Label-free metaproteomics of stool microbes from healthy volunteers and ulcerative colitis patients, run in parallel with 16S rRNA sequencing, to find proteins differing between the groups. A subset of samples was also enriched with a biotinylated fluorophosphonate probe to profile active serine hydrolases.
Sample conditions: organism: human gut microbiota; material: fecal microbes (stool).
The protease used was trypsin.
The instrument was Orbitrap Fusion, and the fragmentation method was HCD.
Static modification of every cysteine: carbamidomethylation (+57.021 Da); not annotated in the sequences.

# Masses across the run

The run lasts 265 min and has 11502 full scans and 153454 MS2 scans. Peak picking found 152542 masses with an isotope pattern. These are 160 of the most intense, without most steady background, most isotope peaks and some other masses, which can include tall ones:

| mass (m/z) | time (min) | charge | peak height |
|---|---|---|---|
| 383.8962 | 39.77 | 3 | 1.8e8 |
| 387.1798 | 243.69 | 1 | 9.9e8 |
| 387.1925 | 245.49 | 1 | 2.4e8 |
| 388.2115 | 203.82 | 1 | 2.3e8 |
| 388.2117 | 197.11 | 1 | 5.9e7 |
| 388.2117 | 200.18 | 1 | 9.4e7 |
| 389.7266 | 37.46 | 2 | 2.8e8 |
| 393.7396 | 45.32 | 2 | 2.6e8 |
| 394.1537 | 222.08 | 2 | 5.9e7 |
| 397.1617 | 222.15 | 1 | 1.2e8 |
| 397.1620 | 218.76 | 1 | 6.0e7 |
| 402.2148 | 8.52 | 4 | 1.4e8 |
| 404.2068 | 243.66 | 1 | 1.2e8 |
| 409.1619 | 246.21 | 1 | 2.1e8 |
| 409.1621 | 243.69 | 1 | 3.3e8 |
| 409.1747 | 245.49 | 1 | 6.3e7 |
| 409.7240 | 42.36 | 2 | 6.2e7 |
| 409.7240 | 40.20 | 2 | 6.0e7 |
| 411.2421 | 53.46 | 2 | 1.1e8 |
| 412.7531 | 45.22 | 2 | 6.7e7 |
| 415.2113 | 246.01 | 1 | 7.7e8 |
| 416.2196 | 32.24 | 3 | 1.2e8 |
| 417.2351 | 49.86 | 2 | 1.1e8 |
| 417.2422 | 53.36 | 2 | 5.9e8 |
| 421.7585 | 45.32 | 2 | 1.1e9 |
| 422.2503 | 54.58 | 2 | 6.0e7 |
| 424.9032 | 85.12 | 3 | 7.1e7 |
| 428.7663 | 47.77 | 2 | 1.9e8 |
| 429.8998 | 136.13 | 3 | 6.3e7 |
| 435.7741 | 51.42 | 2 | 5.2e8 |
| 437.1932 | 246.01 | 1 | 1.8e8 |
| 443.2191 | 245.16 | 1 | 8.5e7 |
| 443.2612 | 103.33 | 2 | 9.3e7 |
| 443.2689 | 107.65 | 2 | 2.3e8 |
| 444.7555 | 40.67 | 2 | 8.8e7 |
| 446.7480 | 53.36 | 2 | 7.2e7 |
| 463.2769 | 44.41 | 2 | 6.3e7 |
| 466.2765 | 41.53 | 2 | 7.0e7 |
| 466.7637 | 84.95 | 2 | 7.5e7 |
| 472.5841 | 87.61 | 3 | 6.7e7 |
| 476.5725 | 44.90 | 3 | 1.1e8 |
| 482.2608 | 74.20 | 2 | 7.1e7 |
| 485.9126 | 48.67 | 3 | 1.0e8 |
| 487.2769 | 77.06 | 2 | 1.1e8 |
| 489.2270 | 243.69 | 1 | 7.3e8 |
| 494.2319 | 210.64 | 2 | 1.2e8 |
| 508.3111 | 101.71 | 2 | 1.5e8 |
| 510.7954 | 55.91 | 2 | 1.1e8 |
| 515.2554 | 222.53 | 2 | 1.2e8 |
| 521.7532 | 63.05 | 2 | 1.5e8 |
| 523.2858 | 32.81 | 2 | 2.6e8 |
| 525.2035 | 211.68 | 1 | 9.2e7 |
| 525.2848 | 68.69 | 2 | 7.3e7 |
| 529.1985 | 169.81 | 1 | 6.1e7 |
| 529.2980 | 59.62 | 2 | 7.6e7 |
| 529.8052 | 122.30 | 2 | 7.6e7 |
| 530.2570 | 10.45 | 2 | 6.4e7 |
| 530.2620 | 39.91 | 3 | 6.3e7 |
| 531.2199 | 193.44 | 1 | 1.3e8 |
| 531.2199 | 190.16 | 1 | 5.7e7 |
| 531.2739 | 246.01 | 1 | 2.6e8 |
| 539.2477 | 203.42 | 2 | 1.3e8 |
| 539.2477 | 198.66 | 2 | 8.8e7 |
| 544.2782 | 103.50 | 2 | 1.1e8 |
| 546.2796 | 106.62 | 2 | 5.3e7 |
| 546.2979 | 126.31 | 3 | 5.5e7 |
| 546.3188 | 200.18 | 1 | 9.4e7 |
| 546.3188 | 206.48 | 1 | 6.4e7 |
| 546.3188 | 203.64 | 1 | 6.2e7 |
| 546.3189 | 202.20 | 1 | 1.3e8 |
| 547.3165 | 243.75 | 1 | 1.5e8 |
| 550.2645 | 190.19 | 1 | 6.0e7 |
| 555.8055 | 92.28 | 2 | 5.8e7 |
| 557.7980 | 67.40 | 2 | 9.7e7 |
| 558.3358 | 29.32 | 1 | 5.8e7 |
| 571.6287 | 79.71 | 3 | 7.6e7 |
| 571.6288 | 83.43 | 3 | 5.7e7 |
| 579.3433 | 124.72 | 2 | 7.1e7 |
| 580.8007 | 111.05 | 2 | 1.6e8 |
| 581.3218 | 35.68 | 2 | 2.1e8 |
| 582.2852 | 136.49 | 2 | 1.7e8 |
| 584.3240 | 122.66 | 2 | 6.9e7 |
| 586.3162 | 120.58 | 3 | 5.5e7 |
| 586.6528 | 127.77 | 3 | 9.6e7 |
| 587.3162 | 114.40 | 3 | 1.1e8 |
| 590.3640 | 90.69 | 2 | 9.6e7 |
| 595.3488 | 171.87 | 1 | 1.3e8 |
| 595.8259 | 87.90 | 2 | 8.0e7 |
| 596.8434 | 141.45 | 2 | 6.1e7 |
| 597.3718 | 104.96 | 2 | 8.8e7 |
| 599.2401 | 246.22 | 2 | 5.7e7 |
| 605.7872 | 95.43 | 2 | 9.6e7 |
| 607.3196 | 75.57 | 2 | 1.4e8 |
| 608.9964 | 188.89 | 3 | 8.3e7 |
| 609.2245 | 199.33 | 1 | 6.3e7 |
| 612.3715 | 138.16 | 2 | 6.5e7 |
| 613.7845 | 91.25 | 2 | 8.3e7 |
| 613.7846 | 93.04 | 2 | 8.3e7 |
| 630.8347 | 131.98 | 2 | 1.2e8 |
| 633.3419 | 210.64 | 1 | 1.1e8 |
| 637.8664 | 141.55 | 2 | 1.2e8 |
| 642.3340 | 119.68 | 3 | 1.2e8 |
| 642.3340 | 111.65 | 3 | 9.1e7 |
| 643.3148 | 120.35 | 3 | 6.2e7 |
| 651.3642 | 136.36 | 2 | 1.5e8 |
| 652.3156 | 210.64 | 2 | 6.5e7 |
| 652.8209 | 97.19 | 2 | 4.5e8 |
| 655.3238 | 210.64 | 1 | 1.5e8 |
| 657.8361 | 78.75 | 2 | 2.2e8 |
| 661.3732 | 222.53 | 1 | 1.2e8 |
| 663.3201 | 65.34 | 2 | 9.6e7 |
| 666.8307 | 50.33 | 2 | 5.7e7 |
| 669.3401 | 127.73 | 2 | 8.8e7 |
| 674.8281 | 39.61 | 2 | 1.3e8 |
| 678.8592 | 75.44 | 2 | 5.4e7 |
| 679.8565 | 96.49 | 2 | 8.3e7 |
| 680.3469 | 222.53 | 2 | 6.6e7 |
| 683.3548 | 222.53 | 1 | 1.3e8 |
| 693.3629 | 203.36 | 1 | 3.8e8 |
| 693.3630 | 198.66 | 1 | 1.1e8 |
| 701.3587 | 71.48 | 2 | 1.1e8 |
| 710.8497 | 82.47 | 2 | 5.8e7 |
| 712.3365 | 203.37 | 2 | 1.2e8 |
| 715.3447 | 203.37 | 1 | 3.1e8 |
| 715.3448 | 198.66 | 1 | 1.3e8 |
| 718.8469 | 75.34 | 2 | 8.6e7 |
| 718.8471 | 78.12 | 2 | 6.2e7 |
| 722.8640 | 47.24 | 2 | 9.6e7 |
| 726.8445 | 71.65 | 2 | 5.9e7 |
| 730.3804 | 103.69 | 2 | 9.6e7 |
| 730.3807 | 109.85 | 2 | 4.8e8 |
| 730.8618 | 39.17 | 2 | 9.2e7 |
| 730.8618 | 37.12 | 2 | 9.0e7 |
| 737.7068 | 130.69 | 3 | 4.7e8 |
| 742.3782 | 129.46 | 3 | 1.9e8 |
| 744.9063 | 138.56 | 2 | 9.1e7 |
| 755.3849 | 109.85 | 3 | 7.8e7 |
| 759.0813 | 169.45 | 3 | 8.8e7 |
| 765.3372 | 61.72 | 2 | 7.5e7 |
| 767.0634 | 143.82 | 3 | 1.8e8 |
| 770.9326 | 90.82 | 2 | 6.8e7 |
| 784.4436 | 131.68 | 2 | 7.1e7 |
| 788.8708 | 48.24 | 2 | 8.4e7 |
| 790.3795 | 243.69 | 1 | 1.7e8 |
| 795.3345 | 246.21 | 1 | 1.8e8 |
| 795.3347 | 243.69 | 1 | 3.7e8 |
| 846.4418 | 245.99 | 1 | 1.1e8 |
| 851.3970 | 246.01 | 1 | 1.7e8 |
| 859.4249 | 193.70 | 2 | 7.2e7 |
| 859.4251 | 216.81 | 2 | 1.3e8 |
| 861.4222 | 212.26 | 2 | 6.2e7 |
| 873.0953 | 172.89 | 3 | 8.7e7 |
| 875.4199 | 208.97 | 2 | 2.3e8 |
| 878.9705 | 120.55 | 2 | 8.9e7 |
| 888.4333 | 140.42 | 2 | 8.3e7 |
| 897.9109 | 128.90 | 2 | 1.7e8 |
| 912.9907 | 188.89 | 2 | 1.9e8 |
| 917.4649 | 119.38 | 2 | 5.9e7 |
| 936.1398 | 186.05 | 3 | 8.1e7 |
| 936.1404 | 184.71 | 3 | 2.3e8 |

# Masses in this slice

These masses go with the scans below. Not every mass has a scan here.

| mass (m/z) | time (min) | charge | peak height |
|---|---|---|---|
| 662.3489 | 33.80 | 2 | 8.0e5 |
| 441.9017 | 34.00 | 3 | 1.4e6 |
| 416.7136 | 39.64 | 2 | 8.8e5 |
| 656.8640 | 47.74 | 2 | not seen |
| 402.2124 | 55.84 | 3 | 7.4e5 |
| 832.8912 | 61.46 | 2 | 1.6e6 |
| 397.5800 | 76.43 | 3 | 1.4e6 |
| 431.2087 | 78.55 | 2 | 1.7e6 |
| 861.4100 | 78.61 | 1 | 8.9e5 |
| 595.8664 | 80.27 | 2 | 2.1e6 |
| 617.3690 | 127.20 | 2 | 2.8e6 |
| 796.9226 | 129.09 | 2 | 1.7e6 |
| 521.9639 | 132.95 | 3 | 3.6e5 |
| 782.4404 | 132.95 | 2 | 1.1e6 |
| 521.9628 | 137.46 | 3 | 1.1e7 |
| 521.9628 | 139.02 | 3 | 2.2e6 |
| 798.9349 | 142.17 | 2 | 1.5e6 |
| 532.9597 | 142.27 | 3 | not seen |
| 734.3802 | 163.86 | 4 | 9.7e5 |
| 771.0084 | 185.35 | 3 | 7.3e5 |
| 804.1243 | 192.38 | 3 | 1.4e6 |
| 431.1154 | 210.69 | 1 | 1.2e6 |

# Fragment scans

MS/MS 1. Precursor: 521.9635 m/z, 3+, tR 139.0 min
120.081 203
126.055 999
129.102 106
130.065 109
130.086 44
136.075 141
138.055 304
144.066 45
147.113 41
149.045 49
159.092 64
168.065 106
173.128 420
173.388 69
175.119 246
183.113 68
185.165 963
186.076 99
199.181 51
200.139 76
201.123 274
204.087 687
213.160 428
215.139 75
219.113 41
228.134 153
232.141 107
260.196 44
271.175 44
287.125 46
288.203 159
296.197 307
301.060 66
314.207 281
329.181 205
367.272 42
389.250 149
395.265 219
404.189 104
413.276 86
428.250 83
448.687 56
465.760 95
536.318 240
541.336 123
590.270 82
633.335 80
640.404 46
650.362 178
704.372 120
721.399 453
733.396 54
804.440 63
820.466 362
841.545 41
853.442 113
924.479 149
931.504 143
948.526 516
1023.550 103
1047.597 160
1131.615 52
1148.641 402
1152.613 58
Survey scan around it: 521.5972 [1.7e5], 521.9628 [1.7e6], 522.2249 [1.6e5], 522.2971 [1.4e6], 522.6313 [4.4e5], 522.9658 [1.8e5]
Annotation: no assignments
Peptide call: unassigned

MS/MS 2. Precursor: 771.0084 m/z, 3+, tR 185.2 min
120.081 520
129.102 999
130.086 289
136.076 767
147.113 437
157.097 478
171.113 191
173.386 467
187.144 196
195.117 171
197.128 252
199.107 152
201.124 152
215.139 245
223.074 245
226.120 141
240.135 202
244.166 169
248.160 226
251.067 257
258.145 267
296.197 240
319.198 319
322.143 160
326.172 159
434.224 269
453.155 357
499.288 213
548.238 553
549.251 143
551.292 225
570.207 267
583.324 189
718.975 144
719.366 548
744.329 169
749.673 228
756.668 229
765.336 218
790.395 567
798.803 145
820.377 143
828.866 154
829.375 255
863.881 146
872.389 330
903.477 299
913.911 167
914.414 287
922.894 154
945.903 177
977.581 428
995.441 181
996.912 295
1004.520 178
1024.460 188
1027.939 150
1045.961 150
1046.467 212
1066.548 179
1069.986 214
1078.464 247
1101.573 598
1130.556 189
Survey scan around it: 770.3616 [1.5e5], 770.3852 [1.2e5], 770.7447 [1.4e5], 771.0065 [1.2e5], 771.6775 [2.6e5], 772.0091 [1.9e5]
Annotation: no assignments
Peptide call: no peptide assigned

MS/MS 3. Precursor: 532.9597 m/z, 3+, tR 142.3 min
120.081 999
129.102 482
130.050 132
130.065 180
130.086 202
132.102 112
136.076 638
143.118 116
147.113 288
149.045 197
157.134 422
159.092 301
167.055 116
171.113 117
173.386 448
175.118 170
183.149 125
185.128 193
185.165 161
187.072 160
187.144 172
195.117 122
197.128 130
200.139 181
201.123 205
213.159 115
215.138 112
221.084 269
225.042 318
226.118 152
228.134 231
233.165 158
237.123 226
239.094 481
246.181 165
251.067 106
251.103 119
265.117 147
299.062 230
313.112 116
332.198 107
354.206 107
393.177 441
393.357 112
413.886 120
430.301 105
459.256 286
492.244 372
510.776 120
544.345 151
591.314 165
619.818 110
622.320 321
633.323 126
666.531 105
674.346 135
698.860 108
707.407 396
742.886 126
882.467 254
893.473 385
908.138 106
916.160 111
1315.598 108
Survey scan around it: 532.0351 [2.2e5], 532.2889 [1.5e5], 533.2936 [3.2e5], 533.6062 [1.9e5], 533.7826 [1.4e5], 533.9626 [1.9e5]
Annotation:
y1-H2O	129.102
y1-NH3	130.086
imm. Y	136.076
y1	147.113
a2	237.123
y2	246.181
b2	265.117
y6²⁺	354.206
b3	393.177
y4	430.301
b4	492.244
y5	544.345
b5	591.314
y6	707.407
y8	893.473
Peptide call: TYQVVLGEYNLAVK 0.99

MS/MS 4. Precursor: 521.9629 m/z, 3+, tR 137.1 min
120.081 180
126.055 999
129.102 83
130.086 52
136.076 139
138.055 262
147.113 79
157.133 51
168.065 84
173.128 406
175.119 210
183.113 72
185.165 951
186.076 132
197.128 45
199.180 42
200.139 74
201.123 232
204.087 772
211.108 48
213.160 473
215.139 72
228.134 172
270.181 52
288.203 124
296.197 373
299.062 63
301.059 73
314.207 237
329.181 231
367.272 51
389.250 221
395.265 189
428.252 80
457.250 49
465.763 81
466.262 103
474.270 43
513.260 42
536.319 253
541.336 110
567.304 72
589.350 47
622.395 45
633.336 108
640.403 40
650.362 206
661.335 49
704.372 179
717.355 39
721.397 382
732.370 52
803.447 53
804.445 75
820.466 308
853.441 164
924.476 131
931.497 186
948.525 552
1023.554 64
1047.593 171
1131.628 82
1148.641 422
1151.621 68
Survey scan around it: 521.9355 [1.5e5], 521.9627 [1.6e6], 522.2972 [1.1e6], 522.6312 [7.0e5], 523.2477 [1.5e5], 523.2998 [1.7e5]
Annotation: no assignments
Peptide call: unidentified

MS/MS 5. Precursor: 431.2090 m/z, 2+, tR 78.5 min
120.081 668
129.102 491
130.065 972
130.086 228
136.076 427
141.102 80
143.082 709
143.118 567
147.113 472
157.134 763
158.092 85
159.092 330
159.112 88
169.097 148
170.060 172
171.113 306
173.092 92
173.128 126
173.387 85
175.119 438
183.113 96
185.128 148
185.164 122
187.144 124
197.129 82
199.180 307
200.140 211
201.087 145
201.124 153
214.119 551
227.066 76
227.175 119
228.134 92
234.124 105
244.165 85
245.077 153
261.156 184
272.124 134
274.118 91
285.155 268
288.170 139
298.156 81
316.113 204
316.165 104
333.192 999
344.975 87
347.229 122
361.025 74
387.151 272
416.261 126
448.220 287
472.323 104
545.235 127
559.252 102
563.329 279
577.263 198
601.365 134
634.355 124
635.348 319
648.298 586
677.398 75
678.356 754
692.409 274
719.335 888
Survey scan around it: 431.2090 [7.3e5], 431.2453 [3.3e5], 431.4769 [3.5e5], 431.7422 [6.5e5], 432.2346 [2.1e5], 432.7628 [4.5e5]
Annotation:
y1-H2O	129.102
y1-NH3	130.086
b1	143.082
y1	147.113
imm. W	159.092
b2	214.119
int AAE	272.124
b3	285.155
int AED	316.113
y2-NH3	316.165
y2	333.192
int AAED	387.151
y3	448.220
y4-H2O	559.252
y4	577.263
y5	648.298
y6	719.335
Peptide call: (+43.01)-VAAEDWK 0.85

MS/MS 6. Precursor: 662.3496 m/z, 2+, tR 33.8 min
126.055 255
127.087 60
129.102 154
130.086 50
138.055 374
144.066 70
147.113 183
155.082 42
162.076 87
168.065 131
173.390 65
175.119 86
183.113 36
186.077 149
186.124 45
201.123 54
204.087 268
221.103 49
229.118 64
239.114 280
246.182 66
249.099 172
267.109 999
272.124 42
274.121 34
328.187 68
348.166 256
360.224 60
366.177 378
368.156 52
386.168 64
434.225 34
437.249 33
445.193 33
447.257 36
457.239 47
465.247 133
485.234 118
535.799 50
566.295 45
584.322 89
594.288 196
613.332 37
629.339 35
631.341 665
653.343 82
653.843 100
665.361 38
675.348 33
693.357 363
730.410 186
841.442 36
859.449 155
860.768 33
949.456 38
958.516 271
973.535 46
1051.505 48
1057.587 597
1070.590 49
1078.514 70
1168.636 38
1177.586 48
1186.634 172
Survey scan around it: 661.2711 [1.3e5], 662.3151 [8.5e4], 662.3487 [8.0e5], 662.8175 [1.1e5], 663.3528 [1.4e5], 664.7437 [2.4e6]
Annotation:
y1-H2O	129.102
y1-NH3	130.086
y1	147.113
int EV-CO	201.123
int EV	229.118
a2	239.114
y2	246.182
b2-H2O	249.099
b2	267.109
int PSS	272.124
int EVV	328.187
b3-H2O	348.166
y3	360.224
b3	366.177
int PSSN	386.168
a4	437.249
y4	447.257
b4	465.247
int PSSNV	485.234
a5	566.295
b5	594.288
y6-H2O	613.332
y6	631.341
precursor-H2O²⁺	653.343
precursor-H2O²⁺ isotope	653.843
a6	665.361
b6-H2O	675.348
b6	693.357
y7	730.410
y8-H2O	841.442
y8	859.449
y9	958.516
y10	1057.587
b10	1078.514
b11	1177.586
y11	1186.634
Peptide call: HEVVEVPSSNVK 0.99

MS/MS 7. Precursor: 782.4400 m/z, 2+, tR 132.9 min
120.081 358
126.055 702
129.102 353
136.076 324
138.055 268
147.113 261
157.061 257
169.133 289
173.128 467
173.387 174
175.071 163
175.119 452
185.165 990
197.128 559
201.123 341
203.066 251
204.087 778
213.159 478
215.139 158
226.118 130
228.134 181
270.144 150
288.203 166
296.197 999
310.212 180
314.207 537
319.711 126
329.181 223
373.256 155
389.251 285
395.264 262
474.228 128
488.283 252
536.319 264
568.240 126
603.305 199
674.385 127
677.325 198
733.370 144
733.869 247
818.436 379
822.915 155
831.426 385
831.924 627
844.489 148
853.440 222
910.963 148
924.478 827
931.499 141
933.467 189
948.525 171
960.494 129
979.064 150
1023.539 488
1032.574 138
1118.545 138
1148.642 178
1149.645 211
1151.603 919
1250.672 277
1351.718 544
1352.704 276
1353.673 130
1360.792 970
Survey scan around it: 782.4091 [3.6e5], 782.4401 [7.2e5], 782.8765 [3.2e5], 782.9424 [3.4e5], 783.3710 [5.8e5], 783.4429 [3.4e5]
Annotation:
imm. F	120.081
y1	175.119
a2	185.165
b2	213.159
y2	288.203
b3-H2O	296.197
b3	314.207
int TVQ	329.181
y3	389.251
b4-H2O	395.264
y4	536.319
y5	853.440
y6	924.478
y7	1023.539
y8	1151.603
y9	1250.672
y10	1351.718
Peptide call: VITVQVAN(+203.08)FTLR 0.90

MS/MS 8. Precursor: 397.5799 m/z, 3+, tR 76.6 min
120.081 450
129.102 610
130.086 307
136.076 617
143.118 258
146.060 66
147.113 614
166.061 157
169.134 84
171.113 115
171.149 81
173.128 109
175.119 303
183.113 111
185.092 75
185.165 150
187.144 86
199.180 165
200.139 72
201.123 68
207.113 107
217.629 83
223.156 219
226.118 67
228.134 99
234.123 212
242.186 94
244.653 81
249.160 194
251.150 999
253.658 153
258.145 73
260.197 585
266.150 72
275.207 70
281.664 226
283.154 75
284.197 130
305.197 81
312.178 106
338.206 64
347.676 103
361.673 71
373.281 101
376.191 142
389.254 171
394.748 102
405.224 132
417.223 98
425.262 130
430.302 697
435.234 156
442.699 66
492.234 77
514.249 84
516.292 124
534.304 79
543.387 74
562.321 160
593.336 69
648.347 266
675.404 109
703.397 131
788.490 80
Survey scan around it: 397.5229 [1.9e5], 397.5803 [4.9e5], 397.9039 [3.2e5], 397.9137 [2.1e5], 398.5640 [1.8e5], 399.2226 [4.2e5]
Annotation:
y1-H2O	129.102
y1-NH3	130.086
y1	147.113
y3²⁺	187.144
a2	223.156
y2-H2O	242.186
b2	251.150
y2	260.197
int LGI	284.197
y3	373.281
b4-H2O	417.223
y4	430.302
b4	435.234
b5-H2O	516.292
b5	534.304
y5	543.387
b6	648.347
Peptide call: LHPSVNLGIIK 0.70 / LHPSVNIGIIK 0.25

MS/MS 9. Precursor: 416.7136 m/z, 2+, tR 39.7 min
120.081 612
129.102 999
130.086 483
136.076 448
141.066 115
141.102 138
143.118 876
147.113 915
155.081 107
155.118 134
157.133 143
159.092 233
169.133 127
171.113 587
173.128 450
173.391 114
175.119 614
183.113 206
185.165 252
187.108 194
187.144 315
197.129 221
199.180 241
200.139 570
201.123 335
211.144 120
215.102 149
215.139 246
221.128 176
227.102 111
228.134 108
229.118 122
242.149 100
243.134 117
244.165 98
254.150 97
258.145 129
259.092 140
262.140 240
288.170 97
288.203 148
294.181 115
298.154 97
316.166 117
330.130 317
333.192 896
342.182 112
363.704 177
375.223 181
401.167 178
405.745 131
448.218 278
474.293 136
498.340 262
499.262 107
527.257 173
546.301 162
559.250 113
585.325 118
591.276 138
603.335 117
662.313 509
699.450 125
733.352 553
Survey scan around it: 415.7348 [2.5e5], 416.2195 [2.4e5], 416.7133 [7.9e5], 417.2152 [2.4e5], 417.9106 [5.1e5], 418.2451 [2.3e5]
Relative to scan 5, the neutral mass is about 28.99 Da lighter. Shared peaks include that scan's y1, y2 and y3.
Annotation:
y1-H2O	129.102
y1-NH3	130.086
a2	143.118
y1	147.113
imm. W	159.092
b2	171.113
b3	242.149
y2-NH3	316.166
int AE(+14.02)D	330.130
y2	333.192
int AAE(+14.02)D	401.167
y3	448.218
y4	591.276
y5	662.313
y6	733.352
Peptide call: VAAE(+14.02)DWK 0.85

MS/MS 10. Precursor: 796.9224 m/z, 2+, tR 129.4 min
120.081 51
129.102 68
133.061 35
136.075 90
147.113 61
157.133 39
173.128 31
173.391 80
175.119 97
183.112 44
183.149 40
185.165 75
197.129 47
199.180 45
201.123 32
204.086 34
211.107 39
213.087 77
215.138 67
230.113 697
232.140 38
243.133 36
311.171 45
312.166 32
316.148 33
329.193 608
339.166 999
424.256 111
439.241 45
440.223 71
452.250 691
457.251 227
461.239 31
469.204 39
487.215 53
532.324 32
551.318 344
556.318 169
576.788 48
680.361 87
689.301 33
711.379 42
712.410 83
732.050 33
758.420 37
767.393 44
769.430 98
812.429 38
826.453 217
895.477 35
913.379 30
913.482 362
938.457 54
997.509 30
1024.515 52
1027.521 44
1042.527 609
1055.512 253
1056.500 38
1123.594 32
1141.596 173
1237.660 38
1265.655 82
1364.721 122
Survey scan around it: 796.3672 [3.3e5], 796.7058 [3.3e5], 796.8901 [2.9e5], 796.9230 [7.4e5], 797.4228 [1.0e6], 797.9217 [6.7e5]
Annotation: no assignments
Peptide call: unassigned

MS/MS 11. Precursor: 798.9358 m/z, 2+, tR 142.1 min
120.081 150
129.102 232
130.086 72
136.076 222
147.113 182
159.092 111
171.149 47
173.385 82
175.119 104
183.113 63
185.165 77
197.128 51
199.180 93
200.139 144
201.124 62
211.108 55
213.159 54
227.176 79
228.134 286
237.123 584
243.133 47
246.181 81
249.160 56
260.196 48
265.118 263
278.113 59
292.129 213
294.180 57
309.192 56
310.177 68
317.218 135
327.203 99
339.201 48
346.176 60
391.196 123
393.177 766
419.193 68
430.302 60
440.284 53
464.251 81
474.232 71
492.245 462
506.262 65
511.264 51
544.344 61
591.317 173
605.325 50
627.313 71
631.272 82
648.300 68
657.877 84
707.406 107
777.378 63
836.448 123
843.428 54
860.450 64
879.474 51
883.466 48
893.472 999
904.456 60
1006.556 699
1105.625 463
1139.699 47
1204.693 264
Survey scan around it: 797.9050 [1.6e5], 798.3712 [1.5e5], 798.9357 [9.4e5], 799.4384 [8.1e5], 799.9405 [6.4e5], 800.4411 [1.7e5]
The same neutral mass as scan 3, in a different charge state and at about the same time. Shared peaks include that scan's b4, b5, y1, y2, y4, y5, y6 and y8.
Annotation:
y1-H2O	129.102
y1-NH3	130.086
imm. Y	136.076
y1	147.113
int VL-CO	185.165
int QV-CO	200.139
int VL	213.159
int QV	228.134
a2	237.123
y2	246.181
b2	265.118
int YN	278.113
int YQ	292.129
y3	317.218
int QVV	327.203
int YQV	391.196
b3	393.177
y4	430.302
int QVVL	440.284
a4	464.251
b4-H2O	474.232
b4	492.245
y5	544.344
b5	591.317
y12-H2O²⁺	657.877
y6	707.406
y7	836.448
y8	893.472
y9	1006.556
y10	1105.625
y11	1204.693
Peptide call: TYQVVLGEYNLAVK 0.99

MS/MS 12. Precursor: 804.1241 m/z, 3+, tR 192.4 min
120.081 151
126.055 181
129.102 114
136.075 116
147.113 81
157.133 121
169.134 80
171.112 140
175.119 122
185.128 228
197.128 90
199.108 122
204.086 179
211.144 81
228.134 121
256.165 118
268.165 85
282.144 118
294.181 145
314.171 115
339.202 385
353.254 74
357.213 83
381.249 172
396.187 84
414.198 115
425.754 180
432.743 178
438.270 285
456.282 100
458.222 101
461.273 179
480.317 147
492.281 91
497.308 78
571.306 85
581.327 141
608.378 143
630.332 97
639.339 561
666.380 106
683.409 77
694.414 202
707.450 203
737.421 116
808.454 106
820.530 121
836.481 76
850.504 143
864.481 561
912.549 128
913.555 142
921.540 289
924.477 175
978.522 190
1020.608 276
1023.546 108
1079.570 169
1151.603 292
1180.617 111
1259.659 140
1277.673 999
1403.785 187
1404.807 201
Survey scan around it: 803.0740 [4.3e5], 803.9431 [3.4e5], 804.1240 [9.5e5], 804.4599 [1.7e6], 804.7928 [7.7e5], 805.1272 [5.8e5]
Annotation:
imm. F	120.081
y1-H2O	129.102
y1	147.113
a2	157.133
int IG	171.112
b2	185.128
int PT	199.108
int PI	211.144
int GVV	256.165
int PIG	268.165
y2	294.181
b3	314.171
int AVIP	381.249
int PTTN	414.198
y8²⁺	432.743
int PTSTA	458.222
y4-NH3	461.273
int PTSTAI	571.306
b6	581.327
y12-H2O²⁺	630.332
y12²⁺	639.339
y6	666.380
b9	850.504
y8	864.481
b10	921.540
y9	978.522
b11	1020.608
y10	1079.570
y11	1180.617
y12-H2O	1259.659
y12	1277.673
Peptide call: IAEPIGVVAAVIPTTNPTSTAIFK 0.99

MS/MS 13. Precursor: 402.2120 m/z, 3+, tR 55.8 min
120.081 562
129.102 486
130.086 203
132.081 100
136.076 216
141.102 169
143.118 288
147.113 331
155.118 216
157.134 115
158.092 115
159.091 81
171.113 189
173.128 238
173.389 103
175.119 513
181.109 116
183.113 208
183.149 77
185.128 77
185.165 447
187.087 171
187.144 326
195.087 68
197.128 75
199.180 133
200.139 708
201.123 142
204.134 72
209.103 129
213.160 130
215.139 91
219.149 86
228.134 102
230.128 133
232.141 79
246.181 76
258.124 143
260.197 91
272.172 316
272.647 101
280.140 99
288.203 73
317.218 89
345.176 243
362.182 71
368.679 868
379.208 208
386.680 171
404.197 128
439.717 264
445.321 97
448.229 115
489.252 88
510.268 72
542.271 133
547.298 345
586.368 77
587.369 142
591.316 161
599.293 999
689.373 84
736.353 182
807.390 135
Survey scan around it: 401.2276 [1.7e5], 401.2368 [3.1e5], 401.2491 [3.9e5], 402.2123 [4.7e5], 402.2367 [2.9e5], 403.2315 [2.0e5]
Annotation:
imm. F	120.081
imm. Y	136.076
int VA-CO	143.118
y1-NH3	158.092
int VA	171.113
y1	175.119
int AH-CO	181.109
int IV-CO	185.165
int HG	195.087
a2	200.139
int AH	209.103
int IV	213.160
b2	228.134
y2	232.141
int AAH	280.140
y3-NH3	362.182
y6²⁺	368.679
y3	379.208
y7²⁺	404.197
y8²⁺	439.717
y9²⁺	489.252
y4	542.271
y5	599.293
y6	736.353
y7	807.390
Peptide call: NIVAAHGYFGR 0.99

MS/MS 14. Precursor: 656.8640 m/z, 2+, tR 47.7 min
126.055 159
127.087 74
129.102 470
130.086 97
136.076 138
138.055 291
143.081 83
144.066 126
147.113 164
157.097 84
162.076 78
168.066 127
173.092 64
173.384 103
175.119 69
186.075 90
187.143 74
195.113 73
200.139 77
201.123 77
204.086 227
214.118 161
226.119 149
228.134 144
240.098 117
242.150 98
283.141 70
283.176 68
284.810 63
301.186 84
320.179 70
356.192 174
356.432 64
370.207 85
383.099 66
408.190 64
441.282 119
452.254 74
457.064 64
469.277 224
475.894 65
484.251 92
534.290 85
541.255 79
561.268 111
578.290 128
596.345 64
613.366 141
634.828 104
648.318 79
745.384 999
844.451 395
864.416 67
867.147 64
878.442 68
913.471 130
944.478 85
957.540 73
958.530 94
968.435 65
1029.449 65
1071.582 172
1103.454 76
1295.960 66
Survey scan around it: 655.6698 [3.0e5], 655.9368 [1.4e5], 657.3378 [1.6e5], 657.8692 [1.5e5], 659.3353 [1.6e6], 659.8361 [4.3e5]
Annotation:
y1-H2O	129.102
y1-NH3	130.086
b2	143.081
y1	147.113
y2-H2O	200.139
y2-NH3	201.123
b3	242.150
b4	356.192
a5	441.282
b5-NH3	452.254
b5	469.277
y6	534.290
y8	745.384
y9	844.451
y10	957.540
y11	1071.582
Peptide call: AAVNIVPNSTGAAK 0.99

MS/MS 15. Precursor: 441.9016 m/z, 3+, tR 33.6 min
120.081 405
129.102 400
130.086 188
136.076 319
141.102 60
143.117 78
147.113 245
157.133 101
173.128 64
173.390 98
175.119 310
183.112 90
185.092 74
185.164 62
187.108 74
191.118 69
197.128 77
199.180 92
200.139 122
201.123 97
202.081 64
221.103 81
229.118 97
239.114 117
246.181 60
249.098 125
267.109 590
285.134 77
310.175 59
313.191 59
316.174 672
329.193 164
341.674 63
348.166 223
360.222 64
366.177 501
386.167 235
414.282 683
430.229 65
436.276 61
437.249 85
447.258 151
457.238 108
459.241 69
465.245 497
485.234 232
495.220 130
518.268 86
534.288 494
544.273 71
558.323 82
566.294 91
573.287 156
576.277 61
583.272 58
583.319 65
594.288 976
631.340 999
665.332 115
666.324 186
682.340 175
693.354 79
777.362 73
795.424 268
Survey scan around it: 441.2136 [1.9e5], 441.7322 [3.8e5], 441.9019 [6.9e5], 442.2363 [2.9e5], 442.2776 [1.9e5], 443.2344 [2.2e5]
The same neutral mass as scan 6, in a different charge state and at about the same time. Shared peaks include scan 6's b4, b5, b6, y1, y2, y3, y4 and y6.
Annotation:
y1-H2O	129.102
y1-NH3	130.086
y1	147.113
int PS	185.092
int VP	197.128
int EV-CO	201.123
int SN	202.081
int EV	229.118
a2	239.114
y2	246.181
b2-H2O	249.098
b2	267.109
y6²⁺	316.174
b3-H2O	348.166
y3	360.222
b3	366.177
int PSSN	386.167
y8²⁺	430.229
a4	437.249
y4	447.258
b4	465.245
int PSSNV	485.234
y5	534.288
a5	566.294
b5-H2O	576.277
b5	594.288
y6	631.340
b6	693.354
Peptide call: HEVVEVPSSNVK 0.99

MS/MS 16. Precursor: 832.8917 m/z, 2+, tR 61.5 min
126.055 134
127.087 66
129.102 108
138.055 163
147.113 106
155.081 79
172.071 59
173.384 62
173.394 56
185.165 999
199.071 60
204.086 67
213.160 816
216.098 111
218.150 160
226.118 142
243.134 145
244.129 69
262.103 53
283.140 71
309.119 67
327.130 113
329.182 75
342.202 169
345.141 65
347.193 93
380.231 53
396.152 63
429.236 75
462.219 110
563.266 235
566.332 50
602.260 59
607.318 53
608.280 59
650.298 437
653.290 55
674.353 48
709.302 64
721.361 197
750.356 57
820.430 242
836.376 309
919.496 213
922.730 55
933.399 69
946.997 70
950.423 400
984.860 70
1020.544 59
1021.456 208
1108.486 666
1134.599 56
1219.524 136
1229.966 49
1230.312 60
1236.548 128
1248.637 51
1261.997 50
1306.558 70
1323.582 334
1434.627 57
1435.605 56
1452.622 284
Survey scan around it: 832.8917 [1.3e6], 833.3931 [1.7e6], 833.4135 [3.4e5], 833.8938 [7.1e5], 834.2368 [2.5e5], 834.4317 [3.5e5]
Annotation:
y1-H2O	129.102
y1	147.113
a2	185.165
b2	213.160
int SQ	216.098
y2	218.150
int LE	243.134
int ESQ-H2O	327.130
y3-H2O	329.182
b3	342.202
int ESQ	345.141
y3	347.193
b4	429.236
y4	462.219
y5	563.266
y6	650.298
y12-H2O²⁺	653.290
y7	836.376
y8-NH3	933.399
y8	950.423
y9	1021.456
y10	1108.486
y11-NH3	1219.524
y11	1236.548
y12-NH3	1306.558
y12	1323.582
y13-NH3	1435.605
y13	1452.622
Peptide call: VLESQSANWSTDEAK 0.99

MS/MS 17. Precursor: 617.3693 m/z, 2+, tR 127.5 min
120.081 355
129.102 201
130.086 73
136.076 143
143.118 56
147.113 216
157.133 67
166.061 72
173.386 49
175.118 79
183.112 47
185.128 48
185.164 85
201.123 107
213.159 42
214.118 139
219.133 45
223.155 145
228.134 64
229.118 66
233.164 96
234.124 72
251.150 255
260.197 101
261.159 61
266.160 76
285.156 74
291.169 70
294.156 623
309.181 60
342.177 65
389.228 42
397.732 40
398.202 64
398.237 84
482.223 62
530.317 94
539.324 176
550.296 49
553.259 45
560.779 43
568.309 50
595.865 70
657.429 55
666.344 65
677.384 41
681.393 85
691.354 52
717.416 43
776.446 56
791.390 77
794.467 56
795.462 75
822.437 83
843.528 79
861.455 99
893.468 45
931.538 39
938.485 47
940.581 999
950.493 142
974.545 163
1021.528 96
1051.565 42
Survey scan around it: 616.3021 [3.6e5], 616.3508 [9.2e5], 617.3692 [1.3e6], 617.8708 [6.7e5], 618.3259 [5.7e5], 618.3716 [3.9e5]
Annotation:
a1	129.102
y1-NH3	130.086
y1	147.113
int VN	214.118
int NI	228.134
y2	260.197
a2	266.160
int NIG	285.156
b2	294.156
int PSVN	398.202
int NIGI	398.237
y10-H2O²⁺	530.317
y10²⁺	539.324
int PSVNIG	568.309
y6	657.429
b6	691.354
y8	843.528
b8	861.455
y9	940.581
b9	974.545
Peptide call: (+43.01)-LHPSVNIGIIK 0.45 / (+43.01)-LHPSVNLGIIK 0.45

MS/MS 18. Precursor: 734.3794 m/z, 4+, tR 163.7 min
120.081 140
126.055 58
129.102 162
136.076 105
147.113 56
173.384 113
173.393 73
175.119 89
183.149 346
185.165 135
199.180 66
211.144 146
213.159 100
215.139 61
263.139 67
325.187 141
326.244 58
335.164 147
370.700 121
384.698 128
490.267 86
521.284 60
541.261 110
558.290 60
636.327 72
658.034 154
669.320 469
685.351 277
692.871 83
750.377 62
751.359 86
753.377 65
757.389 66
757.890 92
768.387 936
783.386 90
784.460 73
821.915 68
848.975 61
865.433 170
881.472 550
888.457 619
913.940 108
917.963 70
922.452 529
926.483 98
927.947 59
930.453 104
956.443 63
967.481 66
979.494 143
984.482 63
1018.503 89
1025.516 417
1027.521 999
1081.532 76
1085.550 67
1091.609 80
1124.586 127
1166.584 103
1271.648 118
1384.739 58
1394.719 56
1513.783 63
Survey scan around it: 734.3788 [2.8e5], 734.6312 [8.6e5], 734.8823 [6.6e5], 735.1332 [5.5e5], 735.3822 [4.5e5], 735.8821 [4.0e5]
Annotation: no assignments
Peptide call: unknown

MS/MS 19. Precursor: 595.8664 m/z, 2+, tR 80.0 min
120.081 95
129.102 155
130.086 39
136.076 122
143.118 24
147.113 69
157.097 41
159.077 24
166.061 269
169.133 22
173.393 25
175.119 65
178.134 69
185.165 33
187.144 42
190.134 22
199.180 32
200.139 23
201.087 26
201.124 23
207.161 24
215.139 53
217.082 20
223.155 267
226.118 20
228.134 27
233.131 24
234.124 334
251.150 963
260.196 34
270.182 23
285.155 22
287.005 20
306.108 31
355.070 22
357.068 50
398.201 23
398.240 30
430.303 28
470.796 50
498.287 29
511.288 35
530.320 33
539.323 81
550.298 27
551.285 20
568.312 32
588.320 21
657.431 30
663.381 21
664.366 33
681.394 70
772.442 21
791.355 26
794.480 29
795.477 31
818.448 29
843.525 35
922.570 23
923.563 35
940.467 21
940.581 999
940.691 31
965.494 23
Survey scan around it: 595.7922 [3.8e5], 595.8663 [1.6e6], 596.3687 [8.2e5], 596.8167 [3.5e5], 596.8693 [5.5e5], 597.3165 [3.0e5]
Annotation:
y1-H2O	129.102
y1-NH3	130.086
y1	147.113
int NL-CO	200.139
a2	223.155
int NL	228.134
b2	251.150
y2	260.196
int NLG	285.155
int PSVN	398.201
int NLGI	398.240
y4	430.303
y9²⁺	470.796
int PSVNL	511.288
y10-H2O²⁺	530.320
y10²⁺	539.323
int PSVNLG	568.312
y6	657.431
b8	818.448
y8	843.525
y9-H2O	922.570
y9-NH3	923.563
y9	940.581
Peptide call: LHPSVNLGIIK 0.70 / LHPSVNIGIIK 0.25

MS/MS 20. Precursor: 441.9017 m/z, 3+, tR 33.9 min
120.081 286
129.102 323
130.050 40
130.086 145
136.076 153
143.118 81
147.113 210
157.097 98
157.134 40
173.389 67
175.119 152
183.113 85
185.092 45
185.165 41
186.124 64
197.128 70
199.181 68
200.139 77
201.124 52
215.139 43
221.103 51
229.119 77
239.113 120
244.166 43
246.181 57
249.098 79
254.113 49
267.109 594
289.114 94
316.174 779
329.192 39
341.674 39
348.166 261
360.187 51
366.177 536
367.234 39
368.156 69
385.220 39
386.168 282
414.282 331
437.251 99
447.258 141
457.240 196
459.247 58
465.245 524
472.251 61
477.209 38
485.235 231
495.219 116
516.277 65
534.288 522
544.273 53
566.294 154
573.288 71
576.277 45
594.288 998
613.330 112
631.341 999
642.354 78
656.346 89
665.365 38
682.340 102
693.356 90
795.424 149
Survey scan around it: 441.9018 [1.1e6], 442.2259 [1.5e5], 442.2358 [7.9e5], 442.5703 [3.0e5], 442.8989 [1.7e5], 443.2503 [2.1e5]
The same precursor as scan 15 and at about the same time. Recurring here: scan 15's b5, b6, y1, y2, y4, y5, y6 and y6²⁺.
Annotation:
y1-H2O	129.102
y1-NH3	130.086
y1	147.113
int PS-CO	157.097
int PS	185.092
int VP	197.128
int EV-CO	201.124
int EV	229.119
a2	239.113
y2	246.181
b2-H2O	249.098
b2	267.109
int SSN	289.114
y6²⁺	316.174
b3-H2O	348.166
b3	366.177
int PSSN	386.168
a4	437.251
y4	447.258
b4	465.245
int PSSNV	485.235
y5-H2O	516.277
y5	534.288
a5	566.294
b5-H2O	576.277
b5	594.288
y6-H2O	613.330
y6	631.341
a6	665.365
b6	693.356
Peptide call: HEVVEVPSSNVK 0.99

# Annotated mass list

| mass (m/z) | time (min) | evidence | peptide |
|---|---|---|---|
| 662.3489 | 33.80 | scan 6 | HEVVEVPSSNVK |
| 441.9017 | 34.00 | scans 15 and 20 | HEVVEVPSSNVK |
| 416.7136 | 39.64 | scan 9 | VAAE(+14.02)DWK |
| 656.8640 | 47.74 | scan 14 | AAVNIVPNSTGAAK |
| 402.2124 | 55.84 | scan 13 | NIVAAHGYFGR |
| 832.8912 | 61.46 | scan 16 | VLESQSANWSTDEAK |
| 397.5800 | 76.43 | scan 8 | LHPSVNLGIIK (I or L uncertain) |
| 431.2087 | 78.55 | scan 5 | (+43.01)-VAAEDWK |
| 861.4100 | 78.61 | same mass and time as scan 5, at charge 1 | (+43.01)-VAAEDWK |
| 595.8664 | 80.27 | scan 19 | LHPSVNLGIIK (I or L uncertain) |
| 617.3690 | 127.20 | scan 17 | (+43.01)-LHPSVNIGIIK (I or L uncertain) |
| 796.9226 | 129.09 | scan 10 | unassigned |
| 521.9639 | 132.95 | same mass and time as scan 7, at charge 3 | VITVQVAN(+203.08)FTLR |
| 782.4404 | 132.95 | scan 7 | VITVQVAN(+203.08)FTLR |
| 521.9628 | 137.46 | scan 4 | unassigned |
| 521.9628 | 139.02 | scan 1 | unassigned |
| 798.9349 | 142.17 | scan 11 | TYQVVLGEYNLAVK |
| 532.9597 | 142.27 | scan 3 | TYQVVLGEYNLAVK |
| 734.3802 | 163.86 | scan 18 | unassigned |
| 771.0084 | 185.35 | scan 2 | unassigned |
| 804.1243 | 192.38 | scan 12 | IAEPIGVVAAVIPTTNPTSTAIFK |
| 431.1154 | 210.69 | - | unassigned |